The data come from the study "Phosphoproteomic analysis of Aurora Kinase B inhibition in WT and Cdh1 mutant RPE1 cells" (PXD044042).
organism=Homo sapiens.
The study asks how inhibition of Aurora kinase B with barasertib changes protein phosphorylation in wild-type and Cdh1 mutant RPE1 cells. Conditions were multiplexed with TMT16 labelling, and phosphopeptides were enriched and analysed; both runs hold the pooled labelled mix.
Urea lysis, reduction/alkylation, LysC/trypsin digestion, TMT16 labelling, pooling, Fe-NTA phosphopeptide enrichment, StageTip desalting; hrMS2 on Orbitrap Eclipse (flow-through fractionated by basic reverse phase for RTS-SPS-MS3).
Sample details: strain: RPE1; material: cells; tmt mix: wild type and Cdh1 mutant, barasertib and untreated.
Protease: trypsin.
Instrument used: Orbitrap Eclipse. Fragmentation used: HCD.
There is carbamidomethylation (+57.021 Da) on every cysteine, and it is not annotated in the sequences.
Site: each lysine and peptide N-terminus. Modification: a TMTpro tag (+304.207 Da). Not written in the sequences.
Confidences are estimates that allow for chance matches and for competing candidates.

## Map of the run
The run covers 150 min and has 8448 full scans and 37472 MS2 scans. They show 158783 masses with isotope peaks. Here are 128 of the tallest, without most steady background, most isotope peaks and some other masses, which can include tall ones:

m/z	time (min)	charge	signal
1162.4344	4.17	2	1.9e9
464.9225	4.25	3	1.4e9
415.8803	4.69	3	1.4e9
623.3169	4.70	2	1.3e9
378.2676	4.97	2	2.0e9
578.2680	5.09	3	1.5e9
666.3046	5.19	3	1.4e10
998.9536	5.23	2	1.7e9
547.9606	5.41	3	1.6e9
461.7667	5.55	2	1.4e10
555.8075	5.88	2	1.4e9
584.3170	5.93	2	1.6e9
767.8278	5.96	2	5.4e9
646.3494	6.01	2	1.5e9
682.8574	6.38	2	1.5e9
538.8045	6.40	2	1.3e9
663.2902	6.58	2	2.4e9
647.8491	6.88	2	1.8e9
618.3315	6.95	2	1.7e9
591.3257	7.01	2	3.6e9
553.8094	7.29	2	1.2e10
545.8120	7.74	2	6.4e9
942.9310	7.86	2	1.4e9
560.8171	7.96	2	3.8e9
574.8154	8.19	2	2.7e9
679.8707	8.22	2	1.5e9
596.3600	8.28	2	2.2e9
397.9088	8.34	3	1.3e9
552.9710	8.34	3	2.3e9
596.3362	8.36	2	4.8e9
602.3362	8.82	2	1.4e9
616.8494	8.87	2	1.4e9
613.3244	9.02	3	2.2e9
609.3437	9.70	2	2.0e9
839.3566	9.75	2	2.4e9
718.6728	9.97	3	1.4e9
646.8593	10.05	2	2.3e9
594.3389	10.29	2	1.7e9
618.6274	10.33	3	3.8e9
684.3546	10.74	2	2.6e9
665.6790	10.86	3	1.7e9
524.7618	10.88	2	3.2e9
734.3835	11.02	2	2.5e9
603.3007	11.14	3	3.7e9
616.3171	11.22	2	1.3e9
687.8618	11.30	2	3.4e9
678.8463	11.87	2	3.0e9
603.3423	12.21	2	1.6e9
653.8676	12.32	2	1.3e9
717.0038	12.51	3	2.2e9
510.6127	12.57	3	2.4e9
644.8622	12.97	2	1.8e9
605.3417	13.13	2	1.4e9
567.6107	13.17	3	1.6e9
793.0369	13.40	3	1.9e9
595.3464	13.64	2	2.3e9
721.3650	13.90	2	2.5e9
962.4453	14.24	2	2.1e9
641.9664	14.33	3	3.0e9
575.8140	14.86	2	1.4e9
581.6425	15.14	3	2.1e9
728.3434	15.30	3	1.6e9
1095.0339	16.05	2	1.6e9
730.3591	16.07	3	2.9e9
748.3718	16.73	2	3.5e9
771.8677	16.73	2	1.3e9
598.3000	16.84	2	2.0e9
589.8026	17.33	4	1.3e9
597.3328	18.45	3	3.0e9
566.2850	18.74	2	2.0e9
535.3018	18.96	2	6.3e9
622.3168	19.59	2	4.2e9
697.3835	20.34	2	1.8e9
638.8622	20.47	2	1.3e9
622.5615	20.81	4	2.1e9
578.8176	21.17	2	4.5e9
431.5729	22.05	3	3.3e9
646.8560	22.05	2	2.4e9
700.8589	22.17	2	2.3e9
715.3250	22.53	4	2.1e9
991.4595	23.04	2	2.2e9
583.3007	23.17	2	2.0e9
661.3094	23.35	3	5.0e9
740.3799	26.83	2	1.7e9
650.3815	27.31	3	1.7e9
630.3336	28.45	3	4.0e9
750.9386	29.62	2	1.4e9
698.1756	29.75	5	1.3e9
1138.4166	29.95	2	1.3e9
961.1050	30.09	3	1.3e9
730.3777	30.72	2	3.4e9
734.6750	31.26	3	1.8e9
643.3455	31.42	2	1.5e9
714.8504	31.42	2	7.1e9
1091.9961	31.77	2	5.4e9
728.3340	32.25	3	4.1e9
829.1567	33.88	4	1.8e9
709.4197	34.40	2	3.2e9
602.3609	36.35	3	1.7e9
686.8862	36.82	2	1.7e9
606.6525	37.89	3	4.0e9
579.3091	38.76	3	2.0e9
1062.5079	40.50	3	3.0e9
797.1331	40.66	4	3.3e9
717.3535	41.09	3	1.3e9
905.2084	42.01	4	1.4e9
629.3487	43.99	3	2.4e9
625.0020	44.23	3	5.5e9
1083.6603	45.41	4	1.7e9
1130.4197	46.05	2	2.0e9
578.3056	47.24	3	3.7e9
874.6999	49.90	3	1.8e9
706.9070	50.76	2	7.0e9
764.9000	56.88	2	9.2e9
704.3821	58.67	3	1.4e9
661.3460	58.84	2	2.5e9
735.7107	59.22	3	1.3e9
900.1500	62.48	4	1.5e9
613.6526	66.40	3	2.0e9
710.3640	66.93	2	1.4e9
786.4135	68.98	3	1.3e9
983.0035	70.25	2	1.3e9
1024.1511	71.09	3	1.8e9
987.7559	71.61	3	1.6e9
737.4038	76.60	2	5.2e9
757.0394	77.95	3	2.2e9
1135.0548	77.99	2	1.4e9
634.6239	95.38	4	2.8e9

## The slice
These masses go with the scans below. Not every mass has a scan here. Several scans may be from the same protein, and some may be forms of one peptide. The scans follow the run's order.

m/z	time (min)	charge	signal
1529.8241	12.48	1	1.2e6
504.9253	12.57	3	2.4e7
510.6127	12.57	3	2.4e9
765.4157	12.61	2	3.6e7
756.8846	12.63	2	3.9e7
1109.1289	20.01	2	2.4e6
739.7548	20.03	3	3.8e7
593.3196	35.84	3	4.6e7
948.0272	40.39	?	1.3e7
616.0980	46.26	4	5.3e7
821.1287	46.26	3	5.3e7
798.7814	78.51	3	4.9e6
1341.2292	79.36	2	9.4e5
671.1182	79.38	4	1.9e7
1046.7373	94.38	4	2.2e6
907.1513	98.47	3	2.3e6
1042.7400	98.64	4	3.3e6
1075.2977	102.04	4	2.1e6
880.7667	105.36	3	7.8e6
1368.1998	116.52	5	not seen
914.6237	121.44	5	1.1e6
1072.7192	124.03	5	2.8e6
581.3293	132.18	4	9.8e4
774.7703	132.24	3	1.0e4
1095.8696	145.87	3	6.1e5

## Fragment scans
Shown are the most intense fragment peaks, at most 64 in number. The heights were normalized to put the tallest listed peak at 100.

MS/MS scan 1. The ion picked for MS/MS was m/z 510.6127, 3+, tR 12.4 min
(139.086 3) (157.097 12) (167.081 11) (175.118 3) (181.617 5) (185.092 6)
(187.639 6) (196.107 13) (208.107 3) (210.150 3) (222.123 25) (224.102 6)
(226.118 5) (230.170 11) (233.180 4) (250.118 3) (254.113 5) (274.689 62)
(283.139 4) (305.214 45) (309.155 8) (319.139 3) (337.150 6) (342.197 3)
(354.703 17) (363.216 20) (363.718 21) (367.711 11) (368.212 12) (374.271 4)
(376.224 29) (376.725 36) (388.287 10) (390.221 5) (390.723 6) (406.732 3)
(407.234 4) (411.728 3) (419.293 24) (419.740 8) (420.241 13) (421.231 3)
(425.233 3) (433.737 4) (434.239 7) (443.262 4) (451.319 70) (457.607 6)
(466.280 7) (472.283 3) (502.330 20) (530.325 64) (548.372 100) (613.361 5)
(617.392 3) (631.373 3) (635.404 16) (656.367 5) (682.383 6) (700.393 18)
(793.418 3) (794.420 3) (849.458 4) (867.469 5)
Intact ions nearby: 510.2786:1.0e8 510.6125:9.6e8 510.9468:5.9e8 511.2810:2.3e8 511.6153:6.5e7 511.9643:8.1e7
What each peak is: 157.097 PS-CO internal | 167.081 PS-H2O internal | 185.092 PS internal | 274.689 y2++ | 305.214 whole tag | 374.271 a1 | 451.319 y1 | 502.330 a2 | 530.325 b2 | 548.372 y2 | 613.361 b3-H2O | 617.392 y3-H2O | 631.373 b3 | 635.404 y3 | 700.393 b4-H3PO4
Leading candidate: PQTS(ph)PSPK [very likely]
Source protein: Adenylyl cyclase-associated protein 1 (CAP1, Q01518)

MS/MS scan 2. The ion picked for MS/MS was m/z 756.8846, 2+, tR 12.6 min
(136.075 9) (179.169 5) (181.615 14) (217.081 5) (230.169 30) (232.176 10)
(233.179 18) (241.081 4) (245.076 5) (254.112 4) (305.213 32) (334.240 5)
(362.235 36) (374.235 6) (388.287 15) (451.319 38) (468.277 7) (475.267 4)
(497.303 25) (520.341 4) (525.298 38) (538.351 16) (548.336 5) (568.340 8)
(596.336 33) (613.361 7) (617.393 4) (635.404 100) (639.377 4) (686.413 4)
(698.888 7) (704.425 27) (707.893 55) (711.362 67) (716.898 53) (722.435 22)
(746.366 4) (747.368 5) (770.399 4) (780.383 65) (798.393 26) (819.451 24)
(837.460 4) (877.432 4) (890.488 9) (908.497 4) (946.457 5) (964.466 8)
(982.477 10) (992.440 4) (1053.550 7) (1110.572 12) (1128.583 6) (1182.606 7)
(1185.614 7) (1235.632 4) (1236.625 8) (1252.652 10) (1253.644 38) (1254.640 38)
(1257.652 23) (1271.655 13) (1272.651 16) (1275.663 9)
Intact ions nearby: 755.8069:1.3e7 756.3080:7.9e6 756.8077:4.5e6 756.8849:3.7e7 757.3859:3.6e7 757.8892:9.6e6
What each peak is: 136.075 immonium Y | 305.213 whole tag | 334.240 a1 | 362.235 b1 | 451.319 y1 | 497.303 a2 | 520.341 y2-H2O | 525.298 b2 | 538.351 y2 | 568.340 a3 | 596.336 b3 | 617.393 y3-H2O | 635.404 y3 | 704.425 y4-H3PO4 | 707.893 p-H3PO4++ | 711.362 b4 | 780.383 b5-H3PO4 | 819.451 y5-H3PO4 | 877.432 b6-H3PO4 | 890.488 y6-H3PO4 | 964.466 b7-H3PO4 | 1053.550 y7-H3PO4
Leading candidate: GYADS(ph)PSK [near certain]
Source protein: Adenylyl cyclase-associated protein 1 (CAP1, Q01518)

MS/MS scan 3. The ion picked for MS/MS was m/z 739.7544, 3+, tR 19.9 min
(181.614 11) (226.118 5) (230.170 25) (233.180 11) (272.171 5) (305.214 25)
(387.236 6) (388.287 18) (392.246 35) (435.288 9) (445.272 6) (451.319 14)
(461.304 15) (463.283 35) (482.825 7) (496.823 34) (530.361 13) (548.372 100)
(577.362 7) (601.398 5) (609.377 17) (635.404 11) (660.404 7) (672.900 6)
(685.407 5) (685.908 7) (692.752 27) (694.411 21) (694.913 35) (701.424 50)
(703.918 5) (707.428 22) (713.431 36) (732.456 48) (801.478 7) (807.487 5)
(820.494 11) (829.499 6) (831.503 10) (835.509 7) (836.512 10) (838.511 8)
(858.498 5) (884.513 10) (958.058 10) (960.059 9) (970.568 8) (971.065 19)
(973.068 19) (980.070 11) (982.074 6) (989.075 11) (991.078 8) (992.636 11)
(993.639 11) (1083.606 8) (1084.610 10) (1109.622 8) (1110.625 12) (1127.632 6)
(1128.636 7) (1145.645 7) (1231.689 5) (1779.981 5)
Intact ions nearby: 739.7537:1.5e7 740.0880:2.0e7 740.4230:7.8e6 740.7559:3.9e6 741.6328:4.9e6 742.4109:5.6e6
Compared with scan 1, the neutral mass is about 687.43 Da heavier. The peaks in common include that scan's y1, y2 and y3.
What each peak is: 305.214 whole tag | 392.246 b1 | 435.288 a2 | 445.272 b2-H2O | 451.319 y1 | 463.283 b2 | 496.823 b4++ | 530.361 y2-H2O | 548.372 y2 | 601.398 APK internal | 609.377 b6++ | 635.404 y3 | 694.411 b8-H3PO4++ | 694.913 b8-H3PO4++ M+1 | 732.456 y4 | 801.478 y5-H3PO4 | 992.636 b4 | 993.639 b4 M+1 | 1127.632 y8-H3PO4 | 1128.636 y8-H3PO4 M+1
Leading candidate: SAPKPQTS(ph)PSPK [very likely]
Source protein: Adenylyl cyclase-associated protein 1 (CAP1, Q01518)

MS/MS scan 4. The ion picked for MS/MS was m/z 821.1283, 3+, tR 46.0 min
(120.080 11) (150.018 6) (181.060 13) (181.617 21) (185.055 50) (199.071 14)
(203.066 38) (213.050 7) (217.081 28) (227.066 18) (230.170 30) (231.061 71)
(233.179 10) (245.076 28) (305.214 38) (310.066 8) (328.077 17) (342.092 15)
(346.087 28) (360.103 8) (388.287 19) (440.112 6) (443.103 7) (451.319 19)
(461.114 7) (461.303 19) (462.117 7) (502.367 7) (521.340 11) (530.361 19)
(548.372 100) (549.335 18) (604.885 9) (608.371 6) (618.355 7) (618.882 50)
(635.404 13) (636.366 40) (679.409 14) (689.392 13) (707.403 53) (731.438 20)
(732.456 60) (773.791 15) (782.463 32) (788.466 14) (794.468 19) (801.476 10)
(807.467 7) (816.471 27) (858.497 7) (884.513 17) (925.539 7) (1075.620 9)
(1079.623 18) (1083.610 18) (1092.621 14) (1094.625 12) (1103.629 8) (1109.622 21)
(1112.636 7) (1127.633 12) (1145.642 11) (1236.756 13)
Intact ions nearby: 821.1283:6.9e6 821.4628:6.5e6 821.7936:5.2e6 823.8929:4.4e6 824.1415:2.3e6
Relative to scan 3, this peptide measures about 244.12 Da heavier. Shared peaks include scan 3's y1, y2, y3 and y4. Moved by the same mass, divided by the ion's charge: that scan's b1 to 636.366 (b3 here), b2 to 707.403 (b4 here), b4 to 1236.756 (b6 here), b4++ to 618.882 (b6++ here), b6++ to 731.438 (b8++ here).
What each peak is: 120.080 immonium F | 305.214 whole tag | 451.319 y1 | 521.340 a2 | 530.361 y2-H2O | 548.372 y2 | 549.335 b2 | 608.371 a3 | 618.355 b3-H2O | 618.882 b6++ | 635.404 y3 | 636.366 b3 | 679.409 a4 | 689.392 b4-H2O | 707.403 b4 | 731.438 b8++ | 732.456 y4 | 788.466 p-H3PO4+++ | 801.476 y5-H3PO4 | 816.471 b10-H3PO4++ | 1127.633 y8-H3PO4 | 1236.756 b6
Leading candidate: PFSAPKPQTS(ph)PSPK [very likely]
Source protein: Adenylyl cyclase-associated protein 1 (CAP1, Q01518)

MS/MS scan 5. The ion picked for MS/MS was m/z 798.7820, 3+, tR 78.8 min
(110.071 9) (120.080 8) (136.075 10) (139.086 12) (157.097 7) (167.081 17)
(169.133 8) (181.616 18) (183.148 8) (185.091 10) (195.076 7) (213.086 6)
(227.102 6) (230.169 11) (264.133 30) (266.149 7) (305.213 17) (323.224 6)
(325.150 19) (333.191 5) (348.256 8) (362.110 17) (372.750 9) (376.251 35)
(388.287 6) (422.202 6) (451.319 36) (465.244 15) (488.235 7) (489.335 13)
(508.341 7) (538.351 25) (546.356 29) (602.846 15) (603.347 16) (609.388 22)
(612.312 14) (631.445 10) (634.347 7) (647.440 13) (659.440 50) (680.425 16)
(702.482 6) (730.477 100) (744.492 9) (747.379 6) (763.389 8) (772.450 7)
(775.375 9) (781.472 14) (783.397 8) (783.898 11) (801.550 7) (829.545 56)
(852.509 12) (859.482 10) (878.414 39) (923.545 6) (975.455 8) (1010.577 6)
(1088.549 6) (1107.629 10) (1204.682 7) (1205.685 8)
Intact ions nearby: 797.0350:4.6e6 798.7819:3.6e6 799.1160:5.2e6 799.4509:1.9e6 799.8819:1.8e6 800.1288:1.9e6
What each peak is: 157.097 PS-CO internal | 167.081 PS-H2O internal | 185.091 PS internal | 305.213 whole tag | 348.256 a1 | 362.110 PPS(ph) internal | 376.251 b1 | 451.319 y1 | 489.335 b2 | 538.351 y2 | 546.356 b3 | 602.846 y10++ | 603.347 y10++ M+1 | 609.388 y3 | 631.445 a4 | 659.440 b4 | 680.425 y4 | 702.482 a5 | 730.477 b5 | 781.472 y5 | 783.397 y13++ | 783.898 y13++ M+1 | 801.550 a6 | 829.545 b6 | 852.509 y6 | 923.545 y7 | 1010.577 y8 | 1107.629 y9 | 1204.682 y10 | 1205.685 y10 M+1
Leading candidate: ALGLAVPPS(ph)PPSAATAASK [near certain]
Source protein: Zinc finger protein 335 (ZNF335, Q9H4Z2)

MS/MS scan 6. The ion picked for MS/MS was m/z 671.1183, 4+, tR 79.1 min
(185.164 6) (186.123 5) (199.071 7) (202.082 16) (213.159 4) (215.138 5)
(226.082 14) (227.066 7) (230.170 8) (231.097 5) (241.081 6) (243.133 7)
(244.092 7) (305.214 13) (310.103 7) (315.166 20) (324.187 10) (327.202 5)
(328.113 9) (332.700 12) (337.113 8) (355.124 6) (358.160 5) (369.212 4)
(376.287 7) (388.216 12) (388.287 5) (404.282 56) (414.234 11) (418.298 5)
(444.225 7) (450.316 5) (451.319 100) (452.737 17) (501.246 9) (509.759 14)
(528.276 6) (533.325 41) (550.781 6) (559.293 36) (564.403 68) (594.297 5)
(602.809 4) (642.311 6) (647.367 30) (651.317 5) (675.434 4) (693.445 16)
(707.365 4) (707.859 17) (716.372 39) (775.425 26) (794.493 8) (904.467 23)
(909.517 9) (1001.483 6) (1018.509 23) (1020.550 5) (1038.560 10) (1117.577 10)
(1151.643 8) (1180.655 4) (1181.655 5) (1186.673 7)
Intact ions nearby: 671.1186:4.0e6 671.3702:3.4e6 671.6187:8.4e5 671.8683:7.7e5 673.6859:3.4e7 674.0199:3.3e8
What each peak is: 185.164 LV-CO internal | 202.082 SN internal | 213.159 LV internal | 215.138 IE-CO internal | 226.082 EN-H2O internal | 231.097 TE internal | 243.133 IE internal | 244.092 EN internal | 305.214 whole tag | 315.166 SNL internal | 327.202 NLV internal | 358.160 IED internal | 376.287 a1 | 404.282 b1 | 414.234 VSNL internal | 451.319 y1 | 533.325 b2 | 564.403 y2 | 647.367 b3 | 675.434 y3-H2O | 693.445 y3 | 775.425 b4 | 794.493 y4 | 904.467 b5 | 909.517 y5 | 1001.483 b6-NH3 | 1018.509 b6 | 1020.550 y6-H2O | 1038.560 y6 | 1117.577 b7 | 1151.643 y7
Leading candidate: VENQENVSNLVIEDTELK [near certain]
Source protein: Adenylyl cyclase-associated protein 1 (CAP1, Q01518)

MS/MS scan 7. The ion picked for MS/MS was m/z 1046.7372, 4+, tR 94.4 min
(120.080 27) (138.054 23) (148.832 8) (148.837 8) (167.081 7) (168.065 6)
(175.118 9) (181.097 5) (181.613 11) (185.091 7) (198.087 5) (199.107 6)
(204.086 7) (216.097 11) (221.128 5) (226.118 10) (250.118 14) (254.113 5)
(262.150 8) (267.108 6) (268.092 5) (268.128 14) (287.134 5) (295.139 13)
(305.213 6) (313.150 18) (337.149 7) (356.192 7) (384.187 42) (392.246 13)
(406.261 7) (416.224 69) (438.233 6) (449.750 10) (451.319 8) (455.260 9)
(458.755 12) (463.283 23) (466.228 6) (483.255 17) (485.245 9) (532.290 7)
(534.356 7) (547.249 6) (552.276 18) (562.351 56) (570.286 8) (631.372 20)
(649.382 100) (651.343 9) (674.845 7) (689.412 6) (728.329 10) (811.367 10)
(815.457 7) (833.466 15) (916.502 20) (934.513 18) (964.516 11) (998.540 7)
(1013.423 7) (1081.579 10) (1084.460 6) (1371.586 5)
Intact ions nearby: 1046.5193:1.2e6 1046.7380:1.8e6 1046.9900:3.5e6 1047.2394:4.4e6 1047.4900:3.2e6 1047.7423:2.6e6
What each peak is: 120.080 immonium F | 167.081 SP-H2O internal | 175.118 y1 | 181.097 PT-H2O internal | 185.091 SP internal | 198.087 NT-H2O internal | 199.107 PT internal | 216.097 NT internal | 262.150 y2 | 287.134 TNA internal | 295.139 PTN-H2O internal | 305.213 whole tag | 313.150 PTN internal | 384.187 PTNA internal | 392.246 b1 | 416.224 y4 | 463.283 b2 | 483.255 PTNAV internal | 485.245 y5-H3PO4 | 534.356 a3 | 547.249 PSTFN internal | 562.351 b3 | 570.286 PTNAVS internal | 631.372 b4-H2O | 649.382 b4 | 728.329 y8-H3PO4 | 815.457 b6-H2O | 833.466 b6 | 916.502 b7-H2O | 934.513 b7 | 1081.579 b8
Leading candidate: SAVSPSTFNTSIPTNAVSVVSSVDSAQASDM(ox)GGES(ph)PGSR [very likely]
Source protein: Lipopolysaccharide-responsive and beige-like anchor protein (LRBA, P50851)

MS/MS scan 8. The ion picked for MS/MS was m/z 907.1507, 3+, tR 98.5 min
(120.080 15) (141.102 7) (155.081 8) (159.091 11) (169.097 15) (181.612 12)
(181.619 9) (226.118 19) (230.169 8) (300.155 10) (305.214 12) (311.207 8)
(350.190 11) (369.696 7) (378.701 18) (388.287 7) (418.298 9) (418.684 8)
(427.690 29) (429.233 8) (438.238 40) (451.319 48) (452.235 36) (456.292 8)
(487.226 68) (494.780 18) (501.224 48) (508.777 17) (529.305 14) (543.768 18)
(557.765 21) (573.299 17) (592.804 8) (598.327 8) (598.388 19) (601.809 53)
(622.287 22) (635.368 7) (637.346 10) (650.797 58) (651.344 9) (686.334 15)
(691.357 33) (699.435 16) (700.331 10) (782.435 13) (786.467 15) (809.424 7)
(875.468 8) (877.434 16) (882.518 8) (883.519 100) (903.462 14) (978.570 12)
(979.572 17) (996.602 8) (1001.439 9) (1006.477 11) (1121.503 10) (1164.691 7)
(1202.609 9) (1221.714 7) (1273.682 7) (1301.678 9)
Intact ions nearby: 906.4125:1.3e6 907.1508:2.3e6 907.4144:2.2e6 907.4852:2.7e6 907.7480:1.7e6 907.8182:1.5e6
What each peak is: 120.080 immonium F | 141.102 PA-CO internal | 155.081 GP internal | 169.097 PA internal | 226.118 GPA internal | 300.155 IEG internal | 305.214 whole tag | 350.190 b4-H3PO4++ | 378.701 b5-H3PO4++ | 418.684 b5-H2O++ | 427.690 b5++ | 451.319 y1 | 452.235 b6-H3PO4++ | 501.224 b6++ | 508.777 b7-H3PO4++ | 529.305 b2 | 557.765 b7++ | 573.299 b8-H3PO4++ | 598.327 b3-H3PO4 | 598.388 y2 | 601.809 b9-H3PO4++ | 622.287 b8++ | 650.797 b9++ | 651.344 b10-H3PO4++ | 699.435 y3 | 700.331 b10++ | 786.467 y4 | 883.519 y5 | 903.462 b6-H3PO4 | 979.572 y6-NH3 | 996.602 y6 | 1001.439 b6 | 1164.691 y8 | 1202.609 b9-H3PO4 | 1221.714 y9 | 1301.678 b10-H3PO4
Leading candidate: SHS(ph)TGFIEGVVGPALPSTFK [likely] or SHST(ph)GFIEGVVGPALPSTFK [long shot] or S(ph)HSTGFIEGVVGPALPSTFK [long shot]
Source protein: NUAK family SNF1-like kinase 1 (NUAK1, O60285)

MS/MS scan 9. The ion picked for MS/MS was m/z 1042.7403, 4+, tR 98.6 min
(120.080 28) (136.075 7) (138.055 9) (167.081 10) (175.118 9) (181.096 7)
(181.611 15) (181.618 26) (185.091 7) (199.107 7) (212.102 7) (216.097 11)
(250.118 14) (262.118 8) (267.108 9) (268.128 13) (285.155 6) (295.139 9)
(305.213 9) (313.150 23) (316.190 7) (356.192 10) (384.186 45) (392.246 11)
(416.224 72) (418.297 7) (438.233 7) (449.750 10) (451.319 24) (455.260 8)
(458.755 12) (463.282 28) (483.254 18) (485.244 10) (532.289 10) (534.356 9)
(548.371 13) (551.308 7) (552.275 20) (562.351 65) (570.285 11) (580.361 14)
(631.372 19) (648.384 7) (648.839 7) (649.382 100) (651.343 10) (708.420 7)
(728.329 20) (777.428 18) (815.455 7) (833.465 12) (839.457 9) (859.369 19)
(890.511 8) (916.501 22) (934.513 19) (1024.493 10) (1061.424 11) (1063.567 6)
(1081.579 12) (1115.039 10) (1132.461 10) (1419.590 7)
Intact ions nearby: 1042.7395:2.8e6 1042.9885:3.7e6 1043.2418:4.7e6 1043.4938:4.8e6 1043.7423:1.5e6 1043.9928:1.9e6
Compared with scan 7, this peptide measures about 15.99 Da lighter. The peaks in common include scan 7's b2, b3, b4, b6, b7, b8, y1 and y4.
What each peak is: 120.080 immonium F | 167.081 SP-H2O internal | 175.118 y1 | 181.096 PT-H2O internal | 185.091 SP internal | 199.107 PT internal | 216.097 NT internal | 262.118 FN internal | 285.155 NAV internal | 295.139 PTN-H2O internal | 305.213 whole tag | 313.150 PTN internal | 384.186 PTNA internal | 392.246 b1 | 416.224 y4 | 463.282 b2 | 483.254 PTNAV internal | 485.244 y5-H3PO4 | 534.356 a3 | 562.351 b3 | 570.285 PTNAVS internal | 631.372 b4-H2O | 649.382 b4 | 728.329 y8-H3PO4 | 815.455 b6-H2O | 833.465 b6 | 859.369 y9-H3PO4 | 916.501 b7-H2O | 934.513 b7 | 1061.424 y11-H3PO4 | 1063.567 b8-H2O | 1081.579 b8 | 1132.461 y12-H3PO4
Leading candidate: SAVSPSTFNTSIPTNAVSVVSSVDSAQASDMGGES(ph)PGSR [very likely]
Source protein: Lipopolysaccharide-responsive and beige-like anchor protein (LRBA, P50851)

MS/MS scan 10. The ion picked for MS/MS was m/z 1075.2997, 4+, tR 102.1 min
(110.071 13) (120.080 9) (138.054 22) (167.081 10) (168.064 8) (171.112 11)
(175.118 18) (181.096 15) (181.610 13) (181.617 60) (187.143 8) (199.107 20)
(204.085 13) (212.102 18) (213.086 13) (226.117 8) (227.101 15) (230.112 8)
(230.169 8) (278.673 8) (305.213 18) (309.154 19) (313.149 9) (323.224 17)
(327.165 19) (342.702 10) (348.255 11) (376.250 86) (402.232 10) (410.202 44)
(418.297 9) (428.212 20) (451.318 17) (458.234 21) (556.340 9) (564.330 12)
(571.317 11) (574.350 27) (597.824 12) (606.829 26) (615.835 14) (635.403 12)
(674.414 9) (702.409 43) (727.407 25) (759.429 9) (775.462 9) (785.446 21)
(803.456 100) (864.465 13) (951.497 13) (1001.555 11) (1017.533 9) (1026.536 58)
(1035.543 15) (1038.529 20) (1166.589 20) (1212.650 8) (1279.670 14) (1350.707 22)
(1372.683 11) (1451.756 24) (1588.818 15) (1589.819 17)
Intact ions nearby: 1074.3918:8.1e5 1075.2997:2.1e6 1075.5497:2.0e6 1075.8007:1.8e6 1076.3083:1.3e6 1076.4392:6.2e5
What each peak is: 110.071 immonium H | 171.112 LG internal | 175.118 y1 | 181.096 PT-H2O internal | 199.107 PT internal | 212.102 TQ-H2O internal | 227.101 PE internal | 230.112 TQ internal | 305.213 whole tag | 309.154 PTQ-H2O internal | 327.165 PTQ internal | 348.255 a1 | 376.250 b1 | 428.212 PTQT internal | 458.234 y4 | 556.340 b3-H2O | 571.317 y5 | 574.350 b3 | 674.414 a4 | 702.409 b4 | 727.407 y7 | 775.462 a5 | 785.446 b5-H2O | 803.456 b5 | 864.465 y8 | 951.497 y9 | 1001.555 b7 | 1038.529 y10 | 1166.589 y11 | 1212.650 b9-H3PO4 | 1279.670 y12 | 1350.707 y13 | 1372.683 y26-NH3++ | 1451.756 y14 | 1588.818 y15 | 1589.819 y15 M+1
Leading candidate: APTQTPTQT(ph)IILNSDDETLATLHTALQSSHGVLGPER picked at isotope +1 [very likely] or APTQTPT(ph)QTIILNSDDETLATLHTALQSSHGVLGPER picked at isotope +1 [long shot]
Source protein: Zinc finger protein 335 (ZNF335, Q9H4Z2)

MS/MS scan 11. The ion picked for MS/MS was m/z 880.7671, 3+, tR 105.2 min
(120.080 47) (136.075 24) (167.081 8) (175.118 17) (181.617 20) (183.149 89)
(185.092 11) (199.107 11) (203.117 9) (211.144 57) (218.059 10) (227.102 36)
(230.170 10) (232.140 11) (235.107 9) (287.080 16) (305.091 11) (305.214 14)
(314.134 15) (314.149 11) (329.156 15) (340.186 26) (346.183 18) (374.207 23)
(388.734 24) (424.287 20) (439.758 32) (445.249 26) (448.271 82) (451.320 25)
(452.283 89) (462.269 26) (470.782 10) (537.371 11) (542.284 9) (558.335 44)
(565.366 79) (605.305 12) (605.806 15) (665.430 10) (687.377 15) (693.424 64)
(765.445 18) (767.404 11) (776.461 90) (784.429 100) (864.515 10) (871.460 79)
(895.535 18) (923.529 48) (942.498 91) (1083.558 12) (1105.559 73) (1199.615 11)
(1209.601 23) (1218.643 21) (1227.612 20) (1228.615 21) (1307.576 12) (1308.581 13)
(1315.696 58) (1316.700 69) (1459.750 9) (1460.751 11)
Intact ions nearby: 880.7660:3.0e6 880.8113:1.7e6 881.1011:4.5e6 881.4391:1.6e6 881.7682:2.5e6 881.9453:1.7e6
What each peak is: 120.080 immonium F | 136.075 immonium Y | 167.081 SP-H2O internal | 175.118 y1 | 183.149 PL-CO internal | 185.092 SP internal | 199.107 PE-CO internal | 211.144 PL internal | 218.059 CG internal | 227.102 PE internal | 232.140 y2 | 235.107 YA internal | 287.080 CGS-H2O internal | 305.091 CGS internal | 305.214 whole tag | 314.134 SPE internal | 329.156 y3-NH3 | 340.186 PEI internal | 346.183 y3 | 374.207 PLY internal | 424.287 a1 | 445.249 y4 | 452.283 b1 | 537.371 a2 | 558.335 y5 | 565.366 b2 | 665.430 a3 | 687.377 y6 | 693.424 b3 | 767.404 y7-NH3 | 776.461 b4-H3PO4 | 784.429 y7 | 871.460 y8 | 923.529 b5-H3PO4 | 942.498 y9 | 1083.558 b6-H3PO4 | 1105.559 y10 | 1218.643 y11 | 1227.612 b8-H3PO4 | 1228.615 b8-H3PO4 M+1 | 1307.576 b8-H2O | 1308.581 b8-H2O M+1 | 1315.696 y12 | 1316.700 y12 M+1 | 1459.750 y14 | 1460.751 y14 M+1
Leading candidate: FLQT(ph)FCGSPLYASPEIVNGR [near certain]
Source protein: NUAK family SNF1-like kinase 1 (NUAK1, O60285)

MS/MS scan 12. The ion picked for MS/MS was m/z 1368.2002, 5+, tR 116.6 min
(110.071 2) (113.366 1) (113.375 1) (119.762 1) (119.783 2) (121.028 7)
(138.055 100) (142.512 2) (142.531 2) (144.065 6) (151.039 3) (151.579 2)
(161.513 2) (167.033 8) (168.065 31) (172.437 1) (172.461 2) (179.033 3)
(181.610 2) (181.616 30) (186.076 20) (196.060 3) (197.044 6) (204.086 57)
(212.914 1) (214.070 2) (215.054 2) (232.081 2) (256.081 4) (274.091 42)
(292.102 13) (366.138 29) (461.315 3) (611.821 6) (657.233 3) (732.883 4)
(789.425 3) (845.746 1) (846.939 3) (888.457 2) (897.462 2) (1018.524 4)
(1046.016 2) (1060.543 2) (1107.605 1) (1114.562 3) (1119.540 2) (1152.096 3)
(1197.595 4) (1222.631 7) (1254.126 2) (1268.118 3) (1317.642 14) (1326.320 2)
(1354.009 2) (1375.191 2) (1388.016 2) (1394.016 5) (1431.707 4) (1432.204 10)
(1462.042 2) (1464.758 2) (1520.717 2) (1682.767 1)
What each peak is: no ion series assigned
Leading candidate: no confident match

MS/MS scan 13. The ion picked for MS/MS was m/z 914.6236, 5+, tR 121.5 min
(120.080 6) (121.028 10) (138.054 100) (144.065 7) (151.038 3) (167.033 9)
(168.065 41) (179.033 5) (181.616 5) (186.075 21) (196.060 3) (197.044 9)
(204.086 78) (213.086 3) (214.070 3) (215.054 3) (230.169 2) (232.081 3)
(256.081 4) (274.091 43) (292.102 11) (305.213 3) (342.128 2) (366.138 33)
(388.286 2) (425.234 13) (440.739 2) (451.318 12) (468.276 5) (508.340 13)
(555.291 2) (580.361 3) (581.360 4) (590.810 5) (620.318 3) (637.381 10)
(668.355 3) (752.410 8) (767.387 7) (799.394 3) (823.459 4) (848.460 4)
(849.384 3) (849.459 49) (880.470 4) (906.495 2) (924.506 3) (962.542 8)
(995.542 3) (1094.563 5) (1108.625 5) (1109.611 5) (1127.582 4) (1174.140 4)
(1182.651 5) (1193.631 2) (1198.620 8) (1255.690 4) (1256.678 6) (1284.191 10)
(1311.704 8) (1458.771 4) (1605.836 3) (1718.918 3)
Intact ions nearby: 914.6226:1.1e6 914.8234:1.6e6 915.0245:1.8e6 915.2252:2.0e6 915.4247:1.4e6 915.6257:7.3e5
What each peak is: 120.080 immonium F | 138.054 oxonium HexNAc fragment | 144.065 oxonium HexNAc fragment | 168.065 oxonium HexNAc-2H2O | 186.075 oxonium HexNAc-H2O | 204.086 oxonium HexNAc | 213.086 PD internal | 274.091 oxonium NeuAc-H2O | 292.102 oxonium NeuAc | 305.213 whole tag | 342.128 PDE internal | 366.138 oxonium HexHexNAc | 425.234 y5++ | 451.318 y1 | 468.276 b1 | 508.340 y2 | 581.360 b2 | 637.381 y3 | 752.410 y4 | 823.459 b5 | 849.459 y5 | 906.495 b6-H2O | 924.506 b6 | 962.542 y6 | 995.542 b7 | 1108.625 b8 | 1109.611 y7 | 1182.651 Y0++ | 1255.690 b9 | 1256.678 y8 | 1284.191 Y1++
Leading candidate: YLGN(HexNAc4Hex5NeuAc2)ATAIFFLPDEGK [very likely]
Source protein: Alpha-1-antitrypsin (SERPINA1, P01009)

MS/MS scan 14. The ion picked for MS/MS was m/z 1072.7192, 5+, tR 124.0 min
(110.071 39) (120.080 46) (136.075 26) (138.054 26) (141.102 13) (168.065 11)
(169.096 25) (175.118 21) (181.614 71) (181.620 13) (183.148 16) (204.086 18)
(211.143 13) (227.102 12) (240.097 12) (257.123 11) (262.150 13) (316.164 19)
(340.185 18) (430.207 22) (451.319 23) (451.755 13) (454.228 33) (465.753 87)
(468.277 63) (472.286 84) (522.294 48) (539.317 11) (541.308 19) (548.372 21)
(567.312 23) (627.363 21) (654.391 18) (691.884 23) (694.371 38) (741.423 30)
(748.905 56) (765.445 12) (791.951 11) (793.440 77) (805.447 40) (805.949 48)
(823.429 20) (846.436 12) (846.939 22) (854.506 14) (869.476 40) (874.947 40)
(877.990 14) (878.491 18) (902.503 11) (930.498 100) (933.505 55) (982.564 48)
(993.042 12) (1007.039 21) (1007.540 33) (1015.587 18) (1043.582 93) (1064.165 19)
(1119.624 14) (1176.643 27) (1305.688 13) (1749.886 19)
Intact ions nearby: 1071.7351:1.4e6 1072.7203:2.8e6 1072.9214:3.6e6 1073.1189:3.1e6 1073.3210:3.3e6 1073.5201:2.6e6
What each peak is: no ion series assigned
Leading candidate: not identified

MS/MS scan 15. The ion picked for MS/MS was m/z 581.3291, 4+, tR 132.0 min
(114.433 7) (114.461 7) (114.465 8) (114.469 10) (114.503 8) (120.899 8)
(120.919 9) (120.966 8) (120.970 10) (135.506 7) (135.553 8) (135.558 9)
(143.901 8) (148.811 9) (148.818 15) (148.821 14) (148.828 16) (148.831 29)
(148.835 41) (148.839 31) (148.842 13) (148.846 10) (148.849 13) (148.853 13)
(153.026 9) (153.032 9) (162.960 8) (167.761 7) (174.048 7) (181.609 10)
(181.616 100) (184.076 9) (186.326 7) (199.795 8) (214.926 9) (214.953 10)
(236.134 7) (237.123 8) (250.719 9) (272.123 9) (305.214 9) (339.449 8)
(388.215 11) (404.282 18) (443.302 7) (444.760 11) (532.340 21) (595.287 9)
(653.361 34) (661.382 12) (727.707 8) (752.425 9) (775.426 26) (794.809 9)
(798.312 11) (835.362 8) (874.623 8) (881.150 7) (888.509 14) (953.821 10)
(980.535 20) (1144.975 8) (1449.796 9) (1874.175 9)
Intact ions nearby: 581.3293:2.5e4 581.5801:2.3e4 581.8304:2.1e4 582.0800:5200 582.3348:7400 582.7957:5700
What each peak is: 305.214 whole tag | 404.282 b1 | 532.340 b2 | 653.361 y5 | 661.382 b3 | 752.425 y6 | 775.426 b4 | 888.509 b5 | 980.535 y8
Leading candidate: VQENLLANGVDLVTYITR [very likely]
Source protein: V-type proton ATPase subunit C 1 (ATP6V1C1, P21283)

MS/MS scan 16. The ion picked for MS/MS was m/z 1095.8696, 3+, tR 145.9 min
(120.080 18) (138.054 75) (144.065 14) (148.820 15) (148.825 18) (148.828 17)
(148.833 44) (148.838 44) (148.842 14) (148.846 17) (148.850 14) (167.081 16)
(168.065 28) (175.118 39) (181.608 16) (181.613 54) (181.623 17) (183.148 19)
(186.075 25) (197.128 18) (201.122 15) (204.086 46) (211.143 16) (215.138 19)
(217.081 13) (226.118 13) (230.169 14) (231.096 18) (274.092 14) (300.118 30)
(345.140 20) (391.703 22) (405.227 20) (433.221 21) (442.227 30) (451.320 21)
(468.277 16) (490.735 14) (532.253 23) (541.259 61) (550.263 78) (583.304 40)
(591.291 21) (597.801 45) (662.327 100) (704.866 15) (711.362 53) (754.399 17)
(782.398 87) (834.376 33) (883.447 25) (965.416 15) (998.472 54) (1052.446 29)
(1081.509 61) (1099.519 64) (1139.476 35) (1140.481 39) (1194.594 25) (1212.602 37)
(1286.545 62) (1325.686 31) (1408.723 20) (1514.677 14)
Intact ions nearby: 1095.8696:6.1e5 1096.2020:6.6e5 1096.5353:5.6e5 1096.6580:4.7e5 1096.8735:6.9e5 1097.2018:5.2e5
What each peak is: no ion series assigned
Leading candidate: unidentified

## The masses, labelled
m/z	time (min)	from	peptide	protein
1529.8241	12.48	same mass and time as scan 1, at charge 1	PQTS(ph)PSPK	CAP1
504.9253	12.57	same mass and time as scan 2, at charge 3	GYADS(ph)PSK	CAP1
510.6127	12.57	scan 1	PQTS(ph)PSPK	CAP1
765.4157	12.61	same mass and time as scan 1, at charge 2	PQTS(ph)PSPK	CAP1
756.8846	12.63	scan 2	GYADS(ph)PSK	CAP1
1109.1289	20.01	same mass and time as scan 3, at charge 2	SAPKPQTS(ph)PSPK	CAP1
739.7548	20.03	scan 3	SAPKPQTS(ph)PSPK	CAP1
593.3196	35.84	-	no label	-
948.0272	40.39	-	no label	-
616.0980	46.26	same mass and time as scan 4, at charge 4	PFSAPKPQTS(ph)PSPK	CAP1
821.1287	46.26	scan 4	PFSAPKPQTS(ph)PSPK	CAP1
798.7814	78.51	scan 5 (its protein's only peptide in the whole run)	ALGLAVPPS(ph)PPSAATAASK	ZNF335 (rests on one peptide)
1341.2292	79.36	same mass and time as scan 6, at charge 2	VENQENVSNLVIEDTELK	CAP1
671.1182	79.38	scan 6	VENQENVSNLVIEDTELK	CAP1
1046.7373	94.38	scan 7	SAVSPSTFNTSIPTNAVSVVSSVDSAQASDM(ox)GGES(ph)PGSR	LRBA
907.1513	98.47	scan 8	SHS(ph)TGFIEGVVGPALPSTFK (site uncertain)	NUAK1
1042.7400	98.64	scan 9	SAVSPSTFNTSIPTNAVSVVSSVDSAQASDMGGES(ph)PGSR	LRBA
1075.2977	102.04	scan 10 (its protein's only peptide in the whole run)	APTQTPTQT(ph)IILNSDDETLATLHTALQSSHGVLGPER picked at isotope +1 (site uncertain)	ZNF335 (rests on one peptide)
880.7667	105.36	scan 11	FLQT(ph)FCGSPLYASPEIVNGR	NUAK1
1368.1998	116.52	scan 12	no label	-
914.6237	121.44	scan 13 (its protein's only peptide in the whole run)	YLGN(HexNAc4Hex5NeuAc2)ATAIFFLPDEGK	SERPINA1 (rests on one peptide)
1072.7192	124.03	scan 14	no label	-
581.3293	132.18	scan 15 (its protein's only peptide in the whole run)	VQENLLANGVDLVTYITR	ATP6V1C1 (rests on one peptide)
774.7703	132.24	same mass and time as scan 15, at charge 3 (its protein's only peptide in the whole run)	VQENLLANGVDLVTYITR	ATP6V1C1 (rests on one peptide)
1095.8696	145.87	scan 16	no label	-

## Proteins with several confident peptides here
- Scans 1, 2, 3, 4 and 6: 5 peptides of Adenylyl cyclase-associated protein 1 (CAP1, Q01518). These scans cover residues 30-37, 299-312 and 331-348 of its 475 residues.
- Scans 5 and 10: 2 peptides of Zinc finger protein 335 (ZNF335, Q9H4Z2). These scans cover residues 999-1017 and 1140-1176 of its 1342 residues.
- Scans 8 and 11: 2 peptides of NUAK family SNF1-like kinase 1 (NUAK1, O60285). These scans cover residues 208-227 and 411-430 of its 661 residues.